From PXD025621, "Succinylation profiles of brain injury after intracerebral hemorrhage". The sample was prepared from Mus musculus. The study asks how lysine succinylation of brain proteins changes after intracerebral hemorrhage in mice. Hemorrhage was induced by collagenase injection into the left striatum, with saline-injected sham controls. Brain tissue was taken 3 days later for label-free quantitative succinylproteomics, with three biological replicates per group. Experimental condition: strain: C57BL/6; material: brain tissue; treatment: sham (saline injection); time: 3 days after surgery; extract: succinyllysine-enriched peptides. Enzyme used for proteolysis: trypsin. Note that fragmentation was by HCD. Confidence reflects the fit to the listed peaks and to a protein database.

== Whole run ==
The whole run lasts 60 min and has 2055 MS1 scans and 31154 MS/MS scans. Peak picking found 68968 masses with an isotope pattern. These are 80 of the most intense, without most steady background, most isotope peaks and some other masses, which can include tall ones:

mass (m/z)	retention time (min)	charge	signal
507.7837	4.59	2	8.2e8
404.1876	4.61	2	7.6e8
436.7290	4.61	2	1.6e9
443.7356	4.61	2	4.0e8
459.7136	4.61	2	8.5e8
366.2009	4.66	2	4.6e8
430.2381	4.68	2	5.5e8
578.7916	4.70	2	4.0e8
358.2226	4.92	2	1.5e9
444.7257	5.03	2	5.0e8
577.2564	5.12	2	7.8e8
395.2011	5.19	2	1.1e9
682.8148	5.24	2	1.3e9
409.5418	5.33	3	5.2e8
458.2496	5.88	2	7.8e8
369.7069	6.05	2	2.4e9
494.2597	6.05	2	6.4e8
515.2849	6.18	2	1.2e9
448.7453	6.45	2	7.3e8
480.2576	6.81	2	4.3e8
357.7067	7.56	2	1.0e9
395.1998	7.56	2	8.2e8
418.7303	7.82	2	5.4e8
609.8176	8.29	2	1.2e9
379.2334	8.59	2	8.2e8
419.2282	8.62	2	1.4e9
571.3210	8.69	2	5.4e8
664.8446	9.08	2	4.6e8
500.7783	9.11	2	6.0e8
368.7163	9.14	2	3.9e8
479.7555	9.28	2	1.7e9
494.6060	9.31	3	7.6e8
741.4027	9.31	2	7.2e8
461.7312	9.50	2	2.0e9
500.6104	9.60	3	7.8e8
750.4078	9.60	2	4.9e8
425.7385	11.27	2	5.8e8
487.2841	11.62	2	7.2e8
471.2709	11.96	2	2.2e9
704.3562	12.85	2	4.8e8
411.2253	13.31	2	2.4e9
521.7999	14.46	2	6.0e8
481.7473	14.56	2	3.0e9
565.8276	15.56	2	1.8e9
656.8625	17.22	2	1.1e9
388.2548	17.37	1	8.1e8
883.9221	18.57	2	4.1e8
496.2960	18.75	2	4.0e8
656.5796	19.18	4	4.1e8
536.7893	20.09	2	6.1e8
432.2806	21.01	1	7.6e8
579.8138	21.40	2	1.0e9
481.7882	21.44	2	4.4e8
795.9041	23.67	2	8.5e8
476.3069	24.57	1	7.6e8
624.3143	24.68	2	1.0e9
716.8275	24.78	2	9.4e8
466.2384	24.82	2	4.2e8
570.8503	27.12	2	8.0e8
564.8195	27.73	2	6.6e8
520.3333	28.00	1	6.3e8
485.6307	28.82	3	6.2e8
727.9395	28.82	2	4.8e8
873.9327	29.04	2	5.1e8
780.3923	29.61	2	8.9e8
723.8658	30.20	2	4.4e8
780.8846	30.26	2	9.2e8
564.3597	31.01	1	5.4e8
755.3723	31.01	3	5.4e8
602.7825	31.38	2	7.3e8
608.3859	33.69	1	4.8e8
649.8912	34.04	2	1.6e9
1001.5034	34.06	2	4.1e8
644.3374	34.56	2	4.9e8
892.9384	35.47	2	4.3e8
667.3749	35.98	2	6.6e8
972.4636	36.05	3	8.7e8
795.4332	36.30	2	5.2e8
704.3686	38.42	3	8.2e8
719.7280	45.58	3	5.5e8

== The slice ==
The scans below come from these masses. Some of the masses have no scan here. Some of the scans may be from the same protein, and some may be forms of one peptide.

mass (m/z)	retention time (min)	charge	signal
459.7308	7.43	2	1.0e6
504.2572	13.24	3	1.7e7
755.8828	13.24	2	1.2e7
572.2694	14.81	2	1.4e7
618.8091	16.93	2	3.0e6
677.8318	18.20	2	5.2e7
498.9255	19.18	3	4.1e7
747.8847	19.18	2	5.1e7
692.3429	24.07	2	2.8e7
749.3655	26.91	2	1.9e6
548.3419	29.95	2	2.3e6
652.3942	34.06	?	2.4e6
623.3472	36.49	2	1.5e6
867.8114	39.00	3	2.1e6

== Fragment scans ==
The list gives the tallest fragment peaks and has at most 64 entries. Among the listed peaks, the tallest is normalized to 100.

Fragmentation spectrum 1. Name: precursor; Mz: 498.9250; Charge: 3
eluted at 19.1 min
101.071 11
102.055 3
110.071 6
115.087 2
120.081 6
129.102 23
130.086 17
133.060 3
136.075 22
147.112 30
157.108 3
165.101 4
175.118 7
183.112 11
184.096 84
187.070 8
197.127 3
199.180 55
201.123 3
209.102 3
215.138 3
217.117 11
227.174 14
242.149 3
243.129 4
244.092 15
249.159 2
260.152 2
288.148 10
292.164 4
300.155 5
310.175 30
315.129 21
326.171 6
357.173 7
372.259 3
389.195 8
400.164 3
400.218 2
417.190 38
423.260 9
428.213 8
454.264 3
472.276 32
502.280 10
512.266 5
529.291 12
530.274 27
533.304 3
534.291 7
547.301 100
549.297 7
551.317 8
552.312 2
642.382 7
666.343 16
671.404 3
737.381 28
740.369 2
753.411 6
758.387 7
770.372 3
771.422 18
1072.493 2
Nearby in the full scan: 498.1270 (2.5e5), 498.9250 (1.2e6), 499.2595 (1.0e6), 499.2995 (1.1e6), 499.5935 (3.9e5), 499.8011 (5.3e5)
Proposed sequence: RMELK(succ)ADQLYK [99%]
Source protein: Pyruvate dehydrogenase E1 component subunit alpha, somatic form, mitochondrial (Pdha1, P35486) (or a close relative)
Peak labels: 147.11 = y1 | 310.18 = y2 | 423.26 = y3 | 551.32 = y4 | 666.34 = y5 | 737.38 = y6 | 288.15 = b2 | 417.19 = b3 | 530.27 = b4 | 758.39 = b5 | 129.10 = y1-18 | 130.09 = y1-17 | 292.16 = y2-18 | 533.30 = y4-18 | 534.29 = y4-17 | 400.16 = b3-17 | 512.27 = b4-18 | 740.37 = b5-18 | 260.15 = a2 | 389.20 = a3 | 502.28 = a4 | 315.13 = int(ADQ) | 357.17 = int(DQL) | 428.21 = int(ADQL) | 101.07 = immonium Q | 102.06 = immonium E | 136.08 = immonium Y

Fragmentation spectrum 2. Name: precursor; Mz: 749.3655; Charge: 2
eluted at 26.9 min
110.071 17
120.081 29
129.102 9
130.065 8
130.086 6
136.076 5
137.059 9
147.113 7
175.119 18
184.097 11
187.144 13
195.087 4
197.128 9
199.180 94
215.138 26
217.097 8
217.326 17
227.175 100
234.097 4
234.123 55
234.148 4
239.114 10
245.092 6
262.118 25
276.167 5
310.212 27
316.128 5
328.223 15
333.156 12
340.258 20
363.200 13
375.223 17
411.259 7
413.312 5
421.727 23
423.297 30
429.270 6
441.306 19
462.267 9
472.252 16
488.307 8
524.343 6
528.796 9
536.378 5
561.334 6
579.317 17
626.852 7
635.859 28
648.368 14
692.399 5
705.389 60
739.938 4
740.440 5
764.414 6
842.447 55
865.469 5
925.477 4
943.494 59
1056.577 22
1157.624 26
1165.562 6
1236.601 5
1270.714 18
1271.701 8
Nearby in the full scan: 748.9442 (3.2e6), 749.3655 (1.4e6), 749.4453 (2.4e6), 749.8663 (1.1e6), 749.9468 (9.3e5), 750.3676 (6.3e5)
Proposed sequence: NFANDATFEIK(succ)K [99%]
Source protein: Pyruvate dehydrogenase E1 component subunit alpha, somatic form, mitochondrial (Pdha1, P35486)
Peak labels: 147.11 = y1 | 375.22 = y2 | 488.31 = y3 | 764.41 = y5 | 865.47 = y6 | 1165.56 = y9 | 1236.60 = y10 | 262.12 = b2 | 333.16 = b3 | 129.10 = y1-18 | 130.09 = y1-17 | 245.09 = b2-17 | 316.13 = b3-17 | 234.12 = a2 | 120.08 = immonium F
Likely co-fragmented peptide: LILTLTHGSVVSTR, 2+, precursor 748.94. Ions: 175.12 = y1 | 227.18 = b2 | 276.17 = y2 | 340.26 = b3 | 363.20 = y3 | 441.31 = b4 | 462.27 = y4 | 561.33 = y5 | 648.37 = y6 | 705.39 = y7 | 842.45 = y8 | 943.49 = y9 | 1056.58 = y10 | 1157.62 = y11 | 1270.71 = y12

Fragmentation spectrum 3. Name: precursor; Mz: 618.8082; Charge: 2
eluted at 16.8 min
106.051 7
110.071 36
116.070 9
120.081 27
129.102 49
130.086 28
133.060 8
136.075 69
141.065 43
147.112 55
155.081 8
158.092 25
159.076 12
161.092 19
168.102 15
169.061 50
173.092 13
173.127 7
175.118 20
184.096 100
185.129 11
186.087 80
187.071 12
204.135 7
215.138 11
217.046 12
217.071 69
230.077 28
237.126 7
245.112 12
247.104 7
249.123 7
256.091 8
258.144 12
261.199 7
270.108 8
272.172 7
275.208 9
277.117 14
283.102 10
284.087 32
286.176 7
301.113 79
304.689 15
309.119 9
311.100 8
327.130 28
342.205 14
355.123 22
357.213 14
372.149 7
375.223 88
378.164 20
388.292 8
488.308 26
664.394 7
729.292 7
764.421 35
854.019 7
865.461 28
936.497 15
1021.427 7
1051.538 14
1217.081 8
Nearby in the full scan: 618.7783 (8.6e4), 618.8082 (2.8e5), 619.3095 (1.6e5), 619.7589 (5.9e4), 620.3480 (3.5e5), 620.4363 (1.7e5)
Compared with scan 2, the neutral mass is about 261.11 Da lighter. Shared peaks include that scan's y1, y2, y3, y5 and y6.
Proposed sequence: ANDATFEIK(succ)K [90%]
Source protein: Pyruvate dehydrogenase E1 component subunit alpha, somatic form, mitochondrial (Pdha1, P35486)
Peak labels: 147.11 = y1 | 375.22 = y2 | 488.31 = y3 | 764.42 = y5 | 865.46 = y6 | 936.50 = y7 | 1051.54 = y8 | 186.09 = b2 | 301.11 = b3 | 372.15 = b4 | 129.10 = y1-18 | 130.09 = y1-17 | 357.21 = y2-18 | 169.06 = b2-17 | 283.10 = b3-18 | 284.09 = b3-17 | 355.12 = b4-17 | 158.09 = a2 | 155.08 = int(AT-18) | 159.08 = int(DA-28) | 173.09 = int(AT) | 187.07 = int(DA) | 230.08 = int(ND) | 249.12 = int(TF) | 277.12 = int(FE) | 378.16 = int(TFE) | 120.08 = immonium F

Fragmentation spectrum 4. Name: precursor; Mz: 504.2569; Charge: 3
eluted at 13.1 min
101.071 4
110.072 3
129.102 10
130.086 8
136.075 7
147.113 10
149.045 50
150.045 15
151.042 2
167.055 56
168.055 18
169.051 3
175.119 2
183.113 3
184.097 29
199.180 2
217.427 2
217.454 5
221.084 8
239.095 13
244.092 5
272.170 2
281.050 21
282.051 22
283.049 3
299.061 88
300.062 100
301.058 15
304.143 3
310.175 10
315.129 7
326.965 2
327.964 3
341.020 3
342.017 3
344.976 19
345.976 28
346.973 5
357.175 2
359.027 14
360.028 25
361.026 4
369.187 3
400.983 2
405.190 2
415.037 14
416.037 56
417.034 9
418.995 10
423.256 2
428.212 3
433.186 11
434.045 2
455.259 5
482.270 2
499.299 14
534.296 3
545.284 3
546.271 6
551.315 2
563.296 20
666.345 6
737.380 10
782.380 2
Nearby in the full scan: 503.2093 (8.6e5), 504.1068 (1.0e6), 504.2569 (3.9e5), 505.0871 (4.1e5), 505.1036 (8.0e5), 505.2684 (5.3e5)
Relative to scan 1, the neutral mass is about 16.00 Da heavier. Shared peaks include that scan's y1, y2, y3, y4, y5 and y6. Moved by the same mass: that scan's b2 to 304.14, b3 to 433.19, b4 to 546.27.
Proposed sequence: RM(ox)ELK(succ)ADQLYK [90%]
Source protein: Pyruvate dehydrogenase E1 component subunit alpha, somatic form, mitochondrial (Pdha1, P35486) (or a close relative)
Peak labels: 147.11 = y1 | 310.18 = y2 | 423.26 = y3 | 551.32 = y4 | 666.35 = y5 | 737.38 = y6 | 304.14 = b2 | 433.19 = b3 | 546.27 = b4 | 129.10 = y1-18 | 130.09 = y1-17 | 534.30 = y4-17 | 369.19 = b3-64 | 482.27 = b4-64 | 405.19 = a3 | 101.07 = immonium Q | 136.08 = immonium Y

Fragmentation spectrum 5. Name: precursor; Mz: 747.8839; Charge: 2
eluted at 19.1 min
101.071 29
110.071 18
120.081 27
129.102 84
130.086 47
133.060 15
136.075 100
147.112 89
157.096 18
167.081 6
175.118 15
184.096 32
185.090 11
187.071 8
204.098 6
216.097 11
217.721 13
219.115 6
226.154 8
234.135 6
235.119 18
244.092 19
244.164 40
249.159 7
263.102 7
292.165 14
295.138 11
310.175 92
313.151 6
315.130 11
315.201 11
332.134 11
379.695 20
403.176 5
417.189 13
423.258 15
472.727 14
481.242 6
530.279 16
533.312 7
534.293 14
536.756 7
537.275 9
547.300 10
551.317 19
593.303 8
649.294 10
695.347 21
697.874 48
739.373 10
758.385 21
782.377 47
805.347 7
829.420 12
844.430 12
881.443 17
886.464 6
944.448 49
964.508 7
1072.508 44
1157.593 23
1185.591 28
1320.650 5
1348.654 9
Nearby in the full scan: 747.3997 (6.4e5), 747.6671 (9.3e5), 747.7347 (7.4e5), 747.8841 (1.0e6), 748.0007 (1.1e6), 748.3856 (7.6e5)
Same neutral mass as scan 1, at another charge and at about the same time. Recurring here: scan 1's b3, b4, b5, y1, y2, y3 and y4.
Proposed sequence: RMELK(succ)ADQLYK [99%]
Source protein: Pyruvate dehydrogenase E1 component subunit alpha, somatic form, mitochondrial (Pdha1, P35486) (or a close relative)
Peak labels: 147.11 = y1 | 310.18 = y2 | 423.26 = y3 | 551.32 = y4 | 417.19 = b3 | 530.28 = b4 | 758.39 = b5 | 379.70 = b5^2 | 829.42 = b6 | 944.45 = b7 | 472.73 = b7^2 | 1072.51 = b8 | 536.76 = b8^2 | 1185.59 = b9 | 593.30 = b9^2 | 1348.65 = b10 | 129.10 = y1-18 | 130.09 = y1-17 | 292.17 = y2-18 | 534.29 = y4-17 | 1320.65 = y10-18 | 1157.59 = a9 | 739.37 = p-17^2 | 187.07 = int(AD) | 216.10 = int(DQ-28) | 244.09 = int(DQ) | 315.13 = int(ADQ) | 101.07 = immonium Q | 136.08 = immonium Y

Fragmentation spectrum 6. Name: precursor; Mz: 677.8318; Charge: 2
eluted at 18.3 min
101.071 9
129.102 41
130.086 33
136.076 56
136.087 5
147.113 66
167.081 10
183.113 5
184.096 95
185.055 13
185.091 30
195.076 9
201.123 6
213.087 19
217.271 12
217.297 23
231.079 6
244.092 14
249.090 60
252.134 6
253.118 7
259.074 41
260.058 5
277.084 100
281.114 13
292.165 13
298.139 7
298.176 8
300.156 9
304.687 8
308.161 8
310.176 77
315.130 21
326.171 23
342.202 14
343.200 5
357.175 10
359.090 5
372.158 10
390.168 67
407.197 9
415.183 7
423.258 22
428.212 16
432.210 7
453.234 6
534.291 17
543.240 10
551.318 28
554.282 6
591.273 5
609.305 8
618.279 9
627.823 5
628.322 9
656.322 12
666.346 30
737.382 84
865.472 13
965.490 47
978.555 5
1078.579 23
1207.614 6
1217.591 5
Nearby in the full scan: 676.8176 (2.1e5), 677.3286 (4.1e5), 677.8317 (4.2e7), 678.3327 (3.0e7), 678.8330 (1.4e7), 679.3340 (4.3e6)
Compared with scan 4, the neutral mass is about 156.10 Da lighter. The peaks in common include scan 4's y1, y2, y3, y4, y5 and y6. Moved by the same mass: scan 4's b3 to 277.08 (b2 here), b4 to 390.17 (b3 here).
Proposed sequence: M(ox)ELK(succ)ADQLYK [99%]
Source protein: Pyruvate dehydrogenase E1 component subunit alpha, somatic form, mitochondrial (Pdha1, P35486) (or a close relative)
Peak labels: 147.11 = y1 | 310.18 = y2 | 423.26 = y3 | 551.32 = y4 | 666.35 = y5 | 737.38 = y6 | 965.49 = y7 | 1078.58 = y8 | 1207.61 = y9 | 277.08 = b2 | 390.17 = b3 | 618.28 = b4 | 129.10 = y1-18 | 130.09 = y1-17 | 292.17 = y2-18 | 534.29 = y4-17 | 213.09 = b2-64 | 259.07 = b2-18 | 326.17 = b3-64 | 372.16 = b3-18 | 554.28 = b4-64 | 249.09 = a2 | 244.09 = int(DQ) | 300.16 = int(K(succ)A) | 315.13 = int(ADQ) | 342.20 = int(LK(succ)) | 357.18 = int(DQL) | 415.18 = int(K(succ)AD) | 428.21 = int(ADQL) | 543.24 = int(K(succ)ADQ) | 101.07 = immonium Q | 136.08 = immonium Y

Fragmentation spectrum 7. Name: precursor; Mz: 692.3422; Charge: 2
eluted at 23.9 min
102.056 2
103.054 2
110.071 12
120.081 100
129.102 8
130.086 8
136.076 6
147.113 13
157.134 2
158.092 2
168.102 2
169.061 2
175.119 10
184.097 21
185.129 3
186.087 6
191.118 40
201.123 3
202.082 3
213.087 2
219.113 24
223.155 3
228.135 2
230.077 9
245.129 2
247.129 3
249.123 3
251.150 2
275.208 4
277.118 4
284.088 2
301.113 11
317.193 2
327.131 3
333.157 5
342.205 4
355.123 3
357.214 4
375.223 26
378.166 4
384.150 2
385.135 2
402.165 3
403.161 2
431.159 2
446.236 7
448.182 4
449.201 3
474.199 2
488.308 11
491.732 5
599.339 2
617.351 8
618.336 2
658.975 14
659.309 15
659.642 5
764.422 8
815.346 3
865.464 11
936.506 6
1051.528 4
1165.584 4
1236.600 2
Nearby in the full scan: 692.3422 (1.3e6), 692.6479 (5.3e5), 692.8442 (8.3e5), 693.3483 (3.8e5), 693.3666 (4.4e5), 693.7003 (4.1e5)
Relative to scan 2, this peptide measures about 114.05 Da lighter. Shared peaks include scan 2's y1, y2, y3, y5, y6, y9 and y10. Shifted by that mass: that scan's b3 to 219.11 (b2 here).
Proposed sequence: FANDATFEIK(succ)K [90%]
Source protein: Pyruvate dehydrogenase E1 component subunit alpha, somatic form, mitochondrial (Pdha1, P35486)
Peak labels: 147.11 = y1 | 375.22 = y2 | 488.31 = y3 | 617.35 = y4 | 764.42 = y5 | 865.46 = y6 | 936.51 = y7 | 1051.53 = y8 | 1165.58 = y9 | 1236.60 = y10 | 219.11 = b2 | 333.16 = b3 | 448.18 = b4 | 129.10 = y1-18 | 130.09 = y1-17 | 357.21 = y2-18 | 599.34 = y4-18 | 431.16 = b4-17 | 191.12 = a2 | 158.09 = int(AN-28) | 186.09 = int(AN) | 202.08 = int(ND-28) | 230.08 = int(ND) | 249.12 = int(TF) | 277.12 = int(FE) | 301.11 = int(AND) | 342.21 = int(IK(succ)) | 378.17 = int(TFE) | 402.17 = int(NDAT) | 449.20 = int(ATFE) | 102.06 = immonium E | 120.08 = immonium F

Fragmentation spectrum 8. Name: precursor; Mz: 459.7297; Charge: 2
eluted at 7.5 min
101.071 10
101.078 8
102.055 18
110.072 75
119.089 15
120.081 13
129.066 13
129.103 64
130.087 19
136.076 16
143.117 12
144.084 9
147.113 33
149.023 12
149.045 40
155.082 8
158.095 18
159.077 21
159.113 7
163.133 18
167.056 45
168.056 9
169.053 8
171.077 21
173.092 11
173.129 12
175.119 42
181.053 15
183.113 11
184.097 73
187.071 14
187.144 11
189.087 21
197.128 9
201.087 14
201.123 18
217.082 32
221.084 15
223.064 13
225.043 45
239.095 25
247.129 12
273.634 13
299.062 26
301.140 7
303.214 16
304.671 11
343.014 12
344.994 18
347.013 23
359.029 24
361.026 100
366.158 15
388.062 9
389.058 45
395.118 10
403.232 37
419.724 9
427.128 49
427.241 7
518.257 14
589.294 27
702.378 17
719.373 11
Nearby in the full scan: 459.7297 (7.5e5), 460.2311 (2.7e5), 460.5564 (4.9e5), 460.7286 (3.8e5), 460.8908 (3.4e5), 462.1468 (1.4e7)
Proposed sequence: TDLADK(succ)R [90%]
Source protein: Ras-related protein Rab-6A (Rab6a, P35279) (or a close relative)
Peak labels: 175.12 = y1 | 403.23 = y2 | 518.26 = y3 | 589.29 = y4 | 702.38 = y5 | 217.08 = b2 | 189.09 = a2

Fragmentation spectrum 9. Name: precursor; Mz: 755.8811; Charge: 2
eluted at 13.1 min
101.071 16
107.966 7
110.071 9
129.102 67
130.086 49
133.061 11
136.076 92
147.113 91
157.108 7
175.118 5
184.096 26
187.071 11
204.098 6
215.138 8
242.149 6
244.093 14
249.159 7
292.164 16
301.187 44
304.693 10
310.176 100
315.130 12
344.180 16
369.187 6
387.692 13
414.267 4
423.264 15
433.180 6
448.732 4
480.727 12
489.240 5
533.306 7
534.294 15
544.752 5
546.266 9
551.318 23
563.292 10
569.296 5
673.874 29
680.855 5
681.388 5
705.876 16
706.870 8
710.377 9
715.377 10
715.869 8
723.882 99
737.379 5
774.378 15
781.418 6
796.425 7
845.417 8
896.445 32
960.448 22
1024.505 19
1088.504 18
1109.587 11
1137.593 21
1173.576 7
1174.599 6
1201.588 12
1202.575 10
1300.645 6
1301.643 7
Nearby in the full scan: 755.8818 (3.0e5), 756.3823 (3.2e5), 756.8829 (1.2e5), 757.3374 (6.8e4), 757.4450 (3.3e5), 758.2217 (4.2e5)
Same neutral mass as scan 4, at another charge and at about the same time. Recurring here: scan 4's b3, b4, y1, y2, y3, y4 and y6.
Proposed sequence: RM(ox)ELK(succ)ADQLYK [99%]
Source protein: Pyruvate dehydrogenase E1 component subunit alpha, somatic form, mitochondrial (Pdha1, P35486) (or a close relative)
Peak labels: 147.11 = y1 | 310.18 = y2 | 423.26 = y3 | 551.32 = y4 | 737.38 = y6 | 433.18 = b3 | 546.27 = b4 | 774.38 = b5 | 387.69 = b5^2 | 845.42 = b6 | 960.45 = b7 | 480.73 = b7^2 | 1088.50 = b8 | 544.75 = b8^2 | 1201.59 = b9 | 129.10 = y1-18 | 130.09 = y1-17 | 292.16 = y2-18 | 533.31 = y4-18 | 534.29 = y4-17 | 369.19 = b3-64 | 710.38 = b5-64 | 781.42 = b6-64 | 896.45 = b7-64 | 1024.51 = b8-64 | 1137.59 = b9-64 | 1300.65 = b10-64 | 723.88 = p-64^2 | 187.07 = int(AD) | 242.15 = int(QL) | 244.09 = int(DQ) | 315.13 = int(ADQ) | 101.07 = immonium Q | 136.08 = immonium Y | 1301.64 = b10-64 iso1

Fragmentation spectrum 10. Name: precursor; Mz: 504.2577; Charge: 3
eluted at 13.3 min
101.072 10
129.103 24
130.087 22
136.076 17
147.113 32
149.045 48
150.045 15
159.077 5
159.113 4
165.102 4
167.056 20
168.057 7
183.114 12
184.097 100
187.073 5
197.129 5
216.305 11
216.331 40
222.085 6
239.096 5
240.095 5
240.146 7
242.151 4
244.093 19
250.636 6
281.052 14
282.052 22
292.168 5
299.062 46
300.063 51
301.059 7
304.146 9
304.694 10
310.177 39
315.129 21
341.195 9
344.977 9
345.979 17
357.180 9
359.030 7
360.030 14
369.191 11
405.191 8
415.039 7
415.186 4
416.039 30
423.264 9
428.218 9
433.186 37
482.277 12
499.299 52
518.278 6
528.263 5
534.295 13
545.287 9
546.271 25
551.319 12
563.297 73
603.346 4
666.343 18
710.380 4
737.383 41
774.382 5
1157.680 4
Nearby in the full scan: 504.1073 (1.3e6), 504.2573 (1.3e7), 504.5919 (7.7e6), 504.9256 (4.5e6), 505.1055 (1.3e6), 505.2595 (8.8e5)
The same precursor as scan 4 and at about the same time. Recurring here: that scan's b3, b4, y1, y2, y3, y4, y5 and y6.
Proposed sequence: RM(ox)ELK(succ)ADQLYK [99%]
Source protein: Pyruvate dehydrogenase E1 component subunit alpha, somatic form, mitochondrial (Pdha1, P35486) (or a close relative)
Peak labels: 147.11 = y1 | 310.18 = y2 | 423.26 = y3 | 551.32 = y4 | 666.34 = y5 | 737.38 = y6 | 304.15 = b2 | 433.19 = b3 | 546.27 = b4 | 774.38 = b5 | 129.10 = y1-18 | 130.09 = y1-17 | 292.17 = y2-18 | 534.30 = y4-17 | 240.15 = b2-64 | 369.19 = b3-64 | 528.26 = b4-18 | 710.38 = b5-64 | 405.19 = a3 | 518.28 = a4 | 315.13 = int(ADQ) | 357.18 = int(DQL) | 415.19 = int(K(succ)AD) | 101.07 = immonium Q | 136.08 = immonium Y

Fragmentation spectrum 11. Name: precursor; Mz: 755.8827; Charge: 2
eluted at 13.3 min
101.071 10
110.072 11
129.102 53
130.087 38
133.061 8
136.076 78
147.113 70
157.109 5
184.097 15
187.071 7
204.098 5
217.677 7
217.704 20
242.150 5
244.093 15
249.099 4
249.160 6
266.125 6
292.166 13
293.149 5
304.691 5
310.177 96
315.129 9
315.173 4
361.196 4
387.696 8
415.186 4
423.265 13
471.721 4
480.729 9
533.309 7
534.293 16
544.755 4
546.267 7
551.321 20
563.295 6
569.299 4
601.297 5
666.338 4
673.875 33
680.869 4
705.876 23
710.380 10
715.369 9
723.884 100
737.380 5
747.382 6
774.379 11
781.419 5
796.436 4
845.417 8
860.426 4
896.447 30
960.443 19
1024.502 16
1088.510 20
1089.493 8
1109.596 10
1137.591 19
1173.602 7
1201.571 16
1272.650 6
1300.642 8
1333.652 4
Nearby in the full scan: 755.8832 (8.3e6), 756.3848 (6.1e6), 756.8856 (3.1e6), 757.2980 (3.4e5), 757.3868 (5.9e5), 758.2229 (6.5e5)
Same neutral mass as scan 10, at another charge and at about the same time. The peaks in common include scan 10's b4, b5, y1, y2, y3, y4, y5 and y6.
Proposed sequence: RM(ox)ELK(succ)ADQLYK [99%]
Source protein: Pyruvate dehydrogenase E1 component subunit alpha, somatic form, mitochondrial (Pdha1, P35486) (or a close relative)
Peak labels: 147.11 = y1 | 310.18 = y2 | 423.27 = y3 | 551.32 = y4 | 666.34 = y5 | 737.38 = y6 | 546.27 = b4 | 774.38 = b5 | 387.70 = b5^2 | 845.42 = b6 | 960.44 = b7 | 480.73 = b7^2 | 1088.51 = b8 | 544.76 = b8^2 | 1201.57 = b9 | 601.30 = b9^2 | 129.10 = y1-18 | 130.09 = y1-17 | 292.17 = y2-18 | 293.15 = y2-17 | 533.31 = y4-18 | 534.29 = y4-17 | 710.38 = b5-64 | 781.42 = b6-64 | 896.45 = b7-64 | 471.72 = b7-18^2 | 1024.50 = b8-64 | 1137.59 = b9-64 | 723.88 = p-64^2 | 747.38 = p-17^2 | 187.07 = int(AD) | 242.15 = int(QL) | 244.09 = int(DQ) | 315.13 = int(ADQ) | 101.07 = immonium Q | 136.08 = immonium Y

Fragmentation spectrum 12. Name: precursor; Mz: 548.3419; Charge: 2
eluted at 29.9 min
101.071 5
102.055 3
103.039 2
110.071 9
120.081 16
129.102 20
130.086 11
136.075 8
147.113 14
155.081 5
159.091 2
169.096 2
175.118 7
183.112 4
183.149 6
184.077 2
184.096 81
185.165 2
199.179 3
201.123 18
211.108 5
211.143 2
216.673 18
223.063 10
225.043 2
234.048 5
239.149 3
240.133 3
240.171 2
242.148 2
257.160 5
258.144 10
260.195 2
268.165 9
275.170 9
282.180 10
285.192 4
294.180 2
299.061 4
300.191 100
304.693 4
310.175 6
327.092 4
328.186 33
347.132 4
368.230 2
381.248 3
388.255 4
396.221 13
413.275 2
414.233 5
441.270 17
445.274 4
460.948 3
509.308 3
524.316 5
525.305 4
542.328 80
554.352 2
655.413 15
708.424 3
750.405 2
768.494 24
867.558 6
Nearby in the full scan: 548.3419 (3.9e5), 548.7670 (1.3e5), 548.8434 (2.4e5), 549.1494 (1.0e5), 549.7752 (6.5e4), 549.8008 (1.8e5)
Proposed sequence: K(succ)VLPGILQK [98%]
Source protein: DLG associated protein 2 (Dlgap2, Q0VF59)
Peak labels: 147.11 = y1 | 275.17 = y2 | 388.26 = y3 | 655.41 = y6 | 768.49 = y7 | 867.56 = y8 | 328.19 = b2 | 441.27 = b3 | 708.42 = b6 | 129.10 = y1-18 | 130.09 = y1-17 | 257.16 = y2-18 | 258.14 = y2-17 | 310.18 = b2-18 | 201.12 = a1 | 300.19 = a2 | 413.28 = a3 | 155.08 = int(PG) | 183.15 = int(LP-28) | 211.14 = int(LP) | 242.15 = int(LQ) | 268.17 = int(LPG) | 381.25 = int(LPGI) | 509.31 = int(PGILQ) | 101.07 = immonium Q

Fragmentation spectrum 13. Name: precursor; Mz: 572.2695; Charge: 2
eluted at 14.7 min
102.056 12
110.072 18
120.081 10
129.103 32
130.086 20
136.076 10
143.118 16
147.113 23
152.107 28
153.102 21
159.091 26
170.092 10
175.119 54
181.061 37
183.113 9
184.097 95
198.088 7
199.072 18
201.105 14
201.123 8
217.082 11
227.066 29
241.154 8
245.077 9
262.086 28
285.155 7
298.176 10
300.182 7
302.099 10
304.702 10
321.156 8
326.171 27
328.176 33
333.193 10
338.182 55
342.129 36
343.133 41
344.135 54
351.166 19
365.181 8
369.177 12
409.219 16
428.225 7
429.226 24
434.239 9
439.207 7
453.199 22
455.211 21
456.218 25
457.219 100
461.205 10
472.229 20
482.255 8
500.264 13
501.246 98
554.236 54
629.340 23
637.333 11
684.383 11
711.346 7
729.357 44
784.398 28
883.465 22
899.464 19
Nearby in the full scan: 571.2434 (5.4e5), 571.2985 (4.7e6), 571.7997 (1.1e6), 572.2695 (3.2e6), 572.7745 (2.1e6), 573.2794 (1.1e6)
Proposed sequence: EDGLK(succ)YYR [99%]
Source protein: Pyruvate dehydrogenase E1 component subunit alpha, somatic form, mitochondrial (Pdha1, P35486)
Peak labels: 175.12 = y1 | 338.18 = y2 | 501.25 = y3 | 729.36 = y4 | 365.18 = y4^2 | 899.46 = y6 | 245.08 = b2 | 302.10 = b3 | 321.16 = y2-17 | 711.35 = y4-18 | 227.07 = b2-18 | 102.06 = a1 | 217.08 = a2 | 136.08 = immonium Y

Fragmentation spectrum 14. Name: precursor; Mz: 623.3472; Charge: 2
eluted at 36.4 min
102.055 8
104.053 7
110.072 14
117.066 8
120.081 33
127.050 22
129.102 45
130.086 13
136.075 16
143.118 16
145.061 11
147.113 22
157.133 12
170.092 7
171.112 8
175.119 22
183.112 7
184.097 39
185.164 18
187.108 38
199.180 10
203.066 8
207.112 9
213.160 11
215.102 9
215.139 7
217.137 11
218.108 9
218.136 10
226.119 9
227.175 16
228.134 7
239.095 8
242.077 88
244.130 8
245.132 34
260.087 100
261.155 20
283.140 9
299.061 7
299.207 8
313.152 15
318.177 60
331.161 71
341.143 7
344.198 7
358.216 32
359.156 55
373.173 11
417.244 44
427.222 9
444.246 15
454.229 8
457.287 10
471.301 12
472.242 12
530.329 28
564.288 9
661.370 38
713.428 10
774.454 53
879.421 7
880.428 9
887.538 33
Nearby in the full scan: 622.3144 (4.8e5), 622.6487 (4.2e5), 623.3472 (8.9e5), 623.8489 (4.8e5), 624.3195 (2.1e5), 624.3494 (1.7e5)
Proposed sequence: GSDVIIMLVGNK [99%]
Source protein: Ras-related protein Rab-6A (Rab6a, P35279) (or a close relative)
Peak labels: 147.11 = y1 | 261.16 = y2 | 318.18 = y3 | 417.24 = y4 | 530.33 = y5 | 661.37 = y6 | 774.45 = y7 | 887.54 = y8 | 145.06 = b2 | 260.09 = b3 | 359.16 = b4 | 472.24 = b5 | 129.10 = y1-18 | 130.09 = y1-17 | 244.13 = y2-17 | 127.05 = b2-18 | 242.08 = b3-18 | 341.14 = b4-18 | 454.23 = b5-18 | 117.07 = a2 | 331.16 = a4 | 444.25 = a5 | 185.16 = int(VI-28) | 187.11 = int(DV-28) | 199.18 = int(II-28) | 203.07 = int(SD) | 213.16 = int(VI) | 215.10 = int(DV) | 217.14 = int(IM-28) | 227.18 = int(II) | 245.13 = int(IM) | 344.20 = int(MLV) | 358.22 = int(IIM) | 457.29 = int(VIIM) | 471.30 = int(IIML) | 104.05 = immonium M

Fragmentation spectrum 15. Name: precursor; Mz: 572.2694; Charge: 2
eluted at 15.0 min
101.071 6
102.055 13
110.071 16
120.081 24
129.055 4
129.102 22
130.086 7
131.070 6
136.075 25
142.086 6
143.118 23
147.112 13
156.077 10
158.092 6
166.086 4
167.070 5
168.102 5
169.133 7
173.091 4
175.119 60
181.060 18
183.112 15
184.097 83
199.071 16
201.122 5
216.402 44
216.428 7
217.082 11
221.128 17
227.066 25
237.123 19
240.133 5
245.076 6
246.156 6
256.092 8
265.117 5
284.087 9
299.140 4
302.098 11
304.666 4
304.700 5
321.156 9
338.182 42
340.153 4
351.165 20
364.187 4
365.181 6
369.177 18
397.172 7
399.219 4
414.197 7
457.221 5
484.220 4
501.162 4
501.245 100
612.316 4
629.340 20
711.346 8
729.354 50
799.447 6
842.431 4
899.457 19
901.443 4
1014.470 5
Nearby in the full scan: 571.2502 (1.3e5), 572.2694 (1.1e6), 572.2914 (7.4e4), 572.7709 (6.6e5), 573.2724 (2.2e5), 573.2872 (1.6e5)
The same precursor as scan 13 and at about the same time. Shared peaks include that scan's b2, b3, y1, y2, y3, y4, y4^2 and y6.
Proposed sequence: EDGLK(succ)YYR [99%]
Source protein: Pyruvate dehydrogenase E1 component subunit alpha, somatic form, mitochondrial (Pdha1, P35486)
Peak labels: 175.12 = y1 | 338.18 = y2 | 501.25 = y3 | 729.35 = y4 | 365.18 = y4^2 | 842.43 = y5 | 899.46 = y6 | 245.08 = b2 | 302.10 = b3 | 158.09 = y1-17 | 321.16 = y2-17 | 484.22 = y3-17 | 711.35 = y4-18 | 227.07 = b2-18 | 284.09 = b3-18 | 397.17 = b4-18 | 102.06 = a1 | 217.08 = a2 | 399.22 = int(GLK(succ)) | 136.08 = immonium Y

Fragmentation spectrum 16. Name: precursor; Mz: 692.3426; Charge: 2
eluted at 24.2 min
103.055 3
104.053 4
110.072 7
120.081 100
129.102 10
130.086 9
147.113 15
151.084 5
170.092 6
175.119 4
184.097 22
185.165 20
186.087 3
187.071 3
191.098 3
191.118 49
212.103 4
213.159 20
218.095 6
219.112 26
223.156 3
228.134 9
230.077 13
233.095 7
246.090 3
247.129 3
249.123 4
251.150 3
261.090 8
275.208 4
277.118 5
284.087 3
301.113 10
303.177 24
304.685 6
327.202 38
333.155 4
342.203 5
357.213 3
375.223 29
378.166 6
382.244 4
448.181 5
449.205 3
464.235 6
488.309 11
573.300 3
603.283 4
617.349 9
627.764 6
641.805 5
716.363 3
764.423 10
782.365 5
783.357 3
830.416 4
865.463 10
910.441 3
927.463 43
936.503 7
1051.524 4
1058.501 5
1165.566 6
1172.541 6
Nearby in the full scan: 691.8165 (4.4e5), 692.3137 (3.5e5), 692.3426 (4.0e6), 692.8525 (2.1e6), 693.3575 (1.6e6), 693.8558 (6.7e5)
The same precursor as scan 7 and at about the same time. The peaks in common include scan 7's y2, y3, y4, y5, y6, y7, y8 and y9.
Proposed sequence: FANDATFEIK(succ)K [90%]
Source protein: Pyruvate dehydrogenase E1 component subunit alpha, somatic form, mitochondrial (Pdha1, P35486)
Peak labels: 147.11 = y1 | 375.22 = y2 | 488.31 = y3 | 617.35 = y4 | 764.42 = y5 | 865.46 = y6 | 936.50 = y7 | 1051.52 = y8 | 1165.57 = y9 | 219.11 = b2 | 333.16 = b3 | 448.18 = b4 | 129.10 = y1-18 | 130.09 = y1-17 | 357.21 = y2-18 | 191.12 = a2 | 186.09 = int(AN) | 187.07 = int(DA) | 230.08 = int(ND) | 249.12 = int(TF) | 277.12 = int(FE) | 301.11 = int(AND) | 342.20 = int(IK(succ)) | 378.17 = int(TFE) | 449.21 = int(ATFE) | 120.08 = immonium F

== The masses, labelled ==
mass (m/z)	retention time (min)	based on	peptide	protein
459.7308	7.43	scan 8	TDLADK(succ)R	Rab6a (or a close relative)
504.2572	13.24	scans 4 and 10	RM(ox)ELK(succ)ADQLYK	Pdha1 (or a close relative)
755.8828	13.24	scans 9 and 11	RM(ox)ELK(succ)ADQLYK	Pdha1 (or a close relative)
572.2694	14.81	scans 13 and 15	EDGLK(succ)YYR	Pdha1
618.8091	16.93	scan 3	ANDATFEIK(succ)K	Pdha1
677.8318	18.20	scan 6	M(ox)ELK(succ)ADQLYK	Pdha1 (or a close relative)
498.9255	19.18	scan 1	RMELK(succ)ADQLYK	Pdha1 (or a close relative)
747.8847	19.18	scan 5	RMELK(succ)ADQLYK	Pdha1 (or a close relative)
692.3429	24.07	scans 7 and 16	FANDATFEIK(succ)K	Pdha1
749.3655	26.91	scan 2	NFANDATFEIK(succ)K	Pdha1
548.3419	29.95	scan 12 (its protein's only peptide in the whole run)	K(succ)VLPGILQK	Dlgap2 (rests on one peptide)
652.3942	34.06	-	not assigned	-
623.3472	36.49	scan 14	GSDVIIMLVGNK	Rab6a (or a close relative)
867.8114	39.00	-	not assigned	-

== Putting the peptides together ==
- Scans 1, 2, 3, 4, 5, 6, 7, 9, 10, 11, 13, 15 and 16: 6 peptides of Pyruvate dehydrogenase E1 component subunit alpha, somatic form, mitochondrial (Pdha1, P35486). These scans cover residues 29-40, 59-66 and 73-83 of its 390 residues. 2 of the peptides could also come from a close relative.
- Scans 8 and 14: 2 peptides of Ras-related protein Rab-6A (Rab6a, P35279). These scans cover residues 116-134 of its 208 residues. Each could also come from a close relative.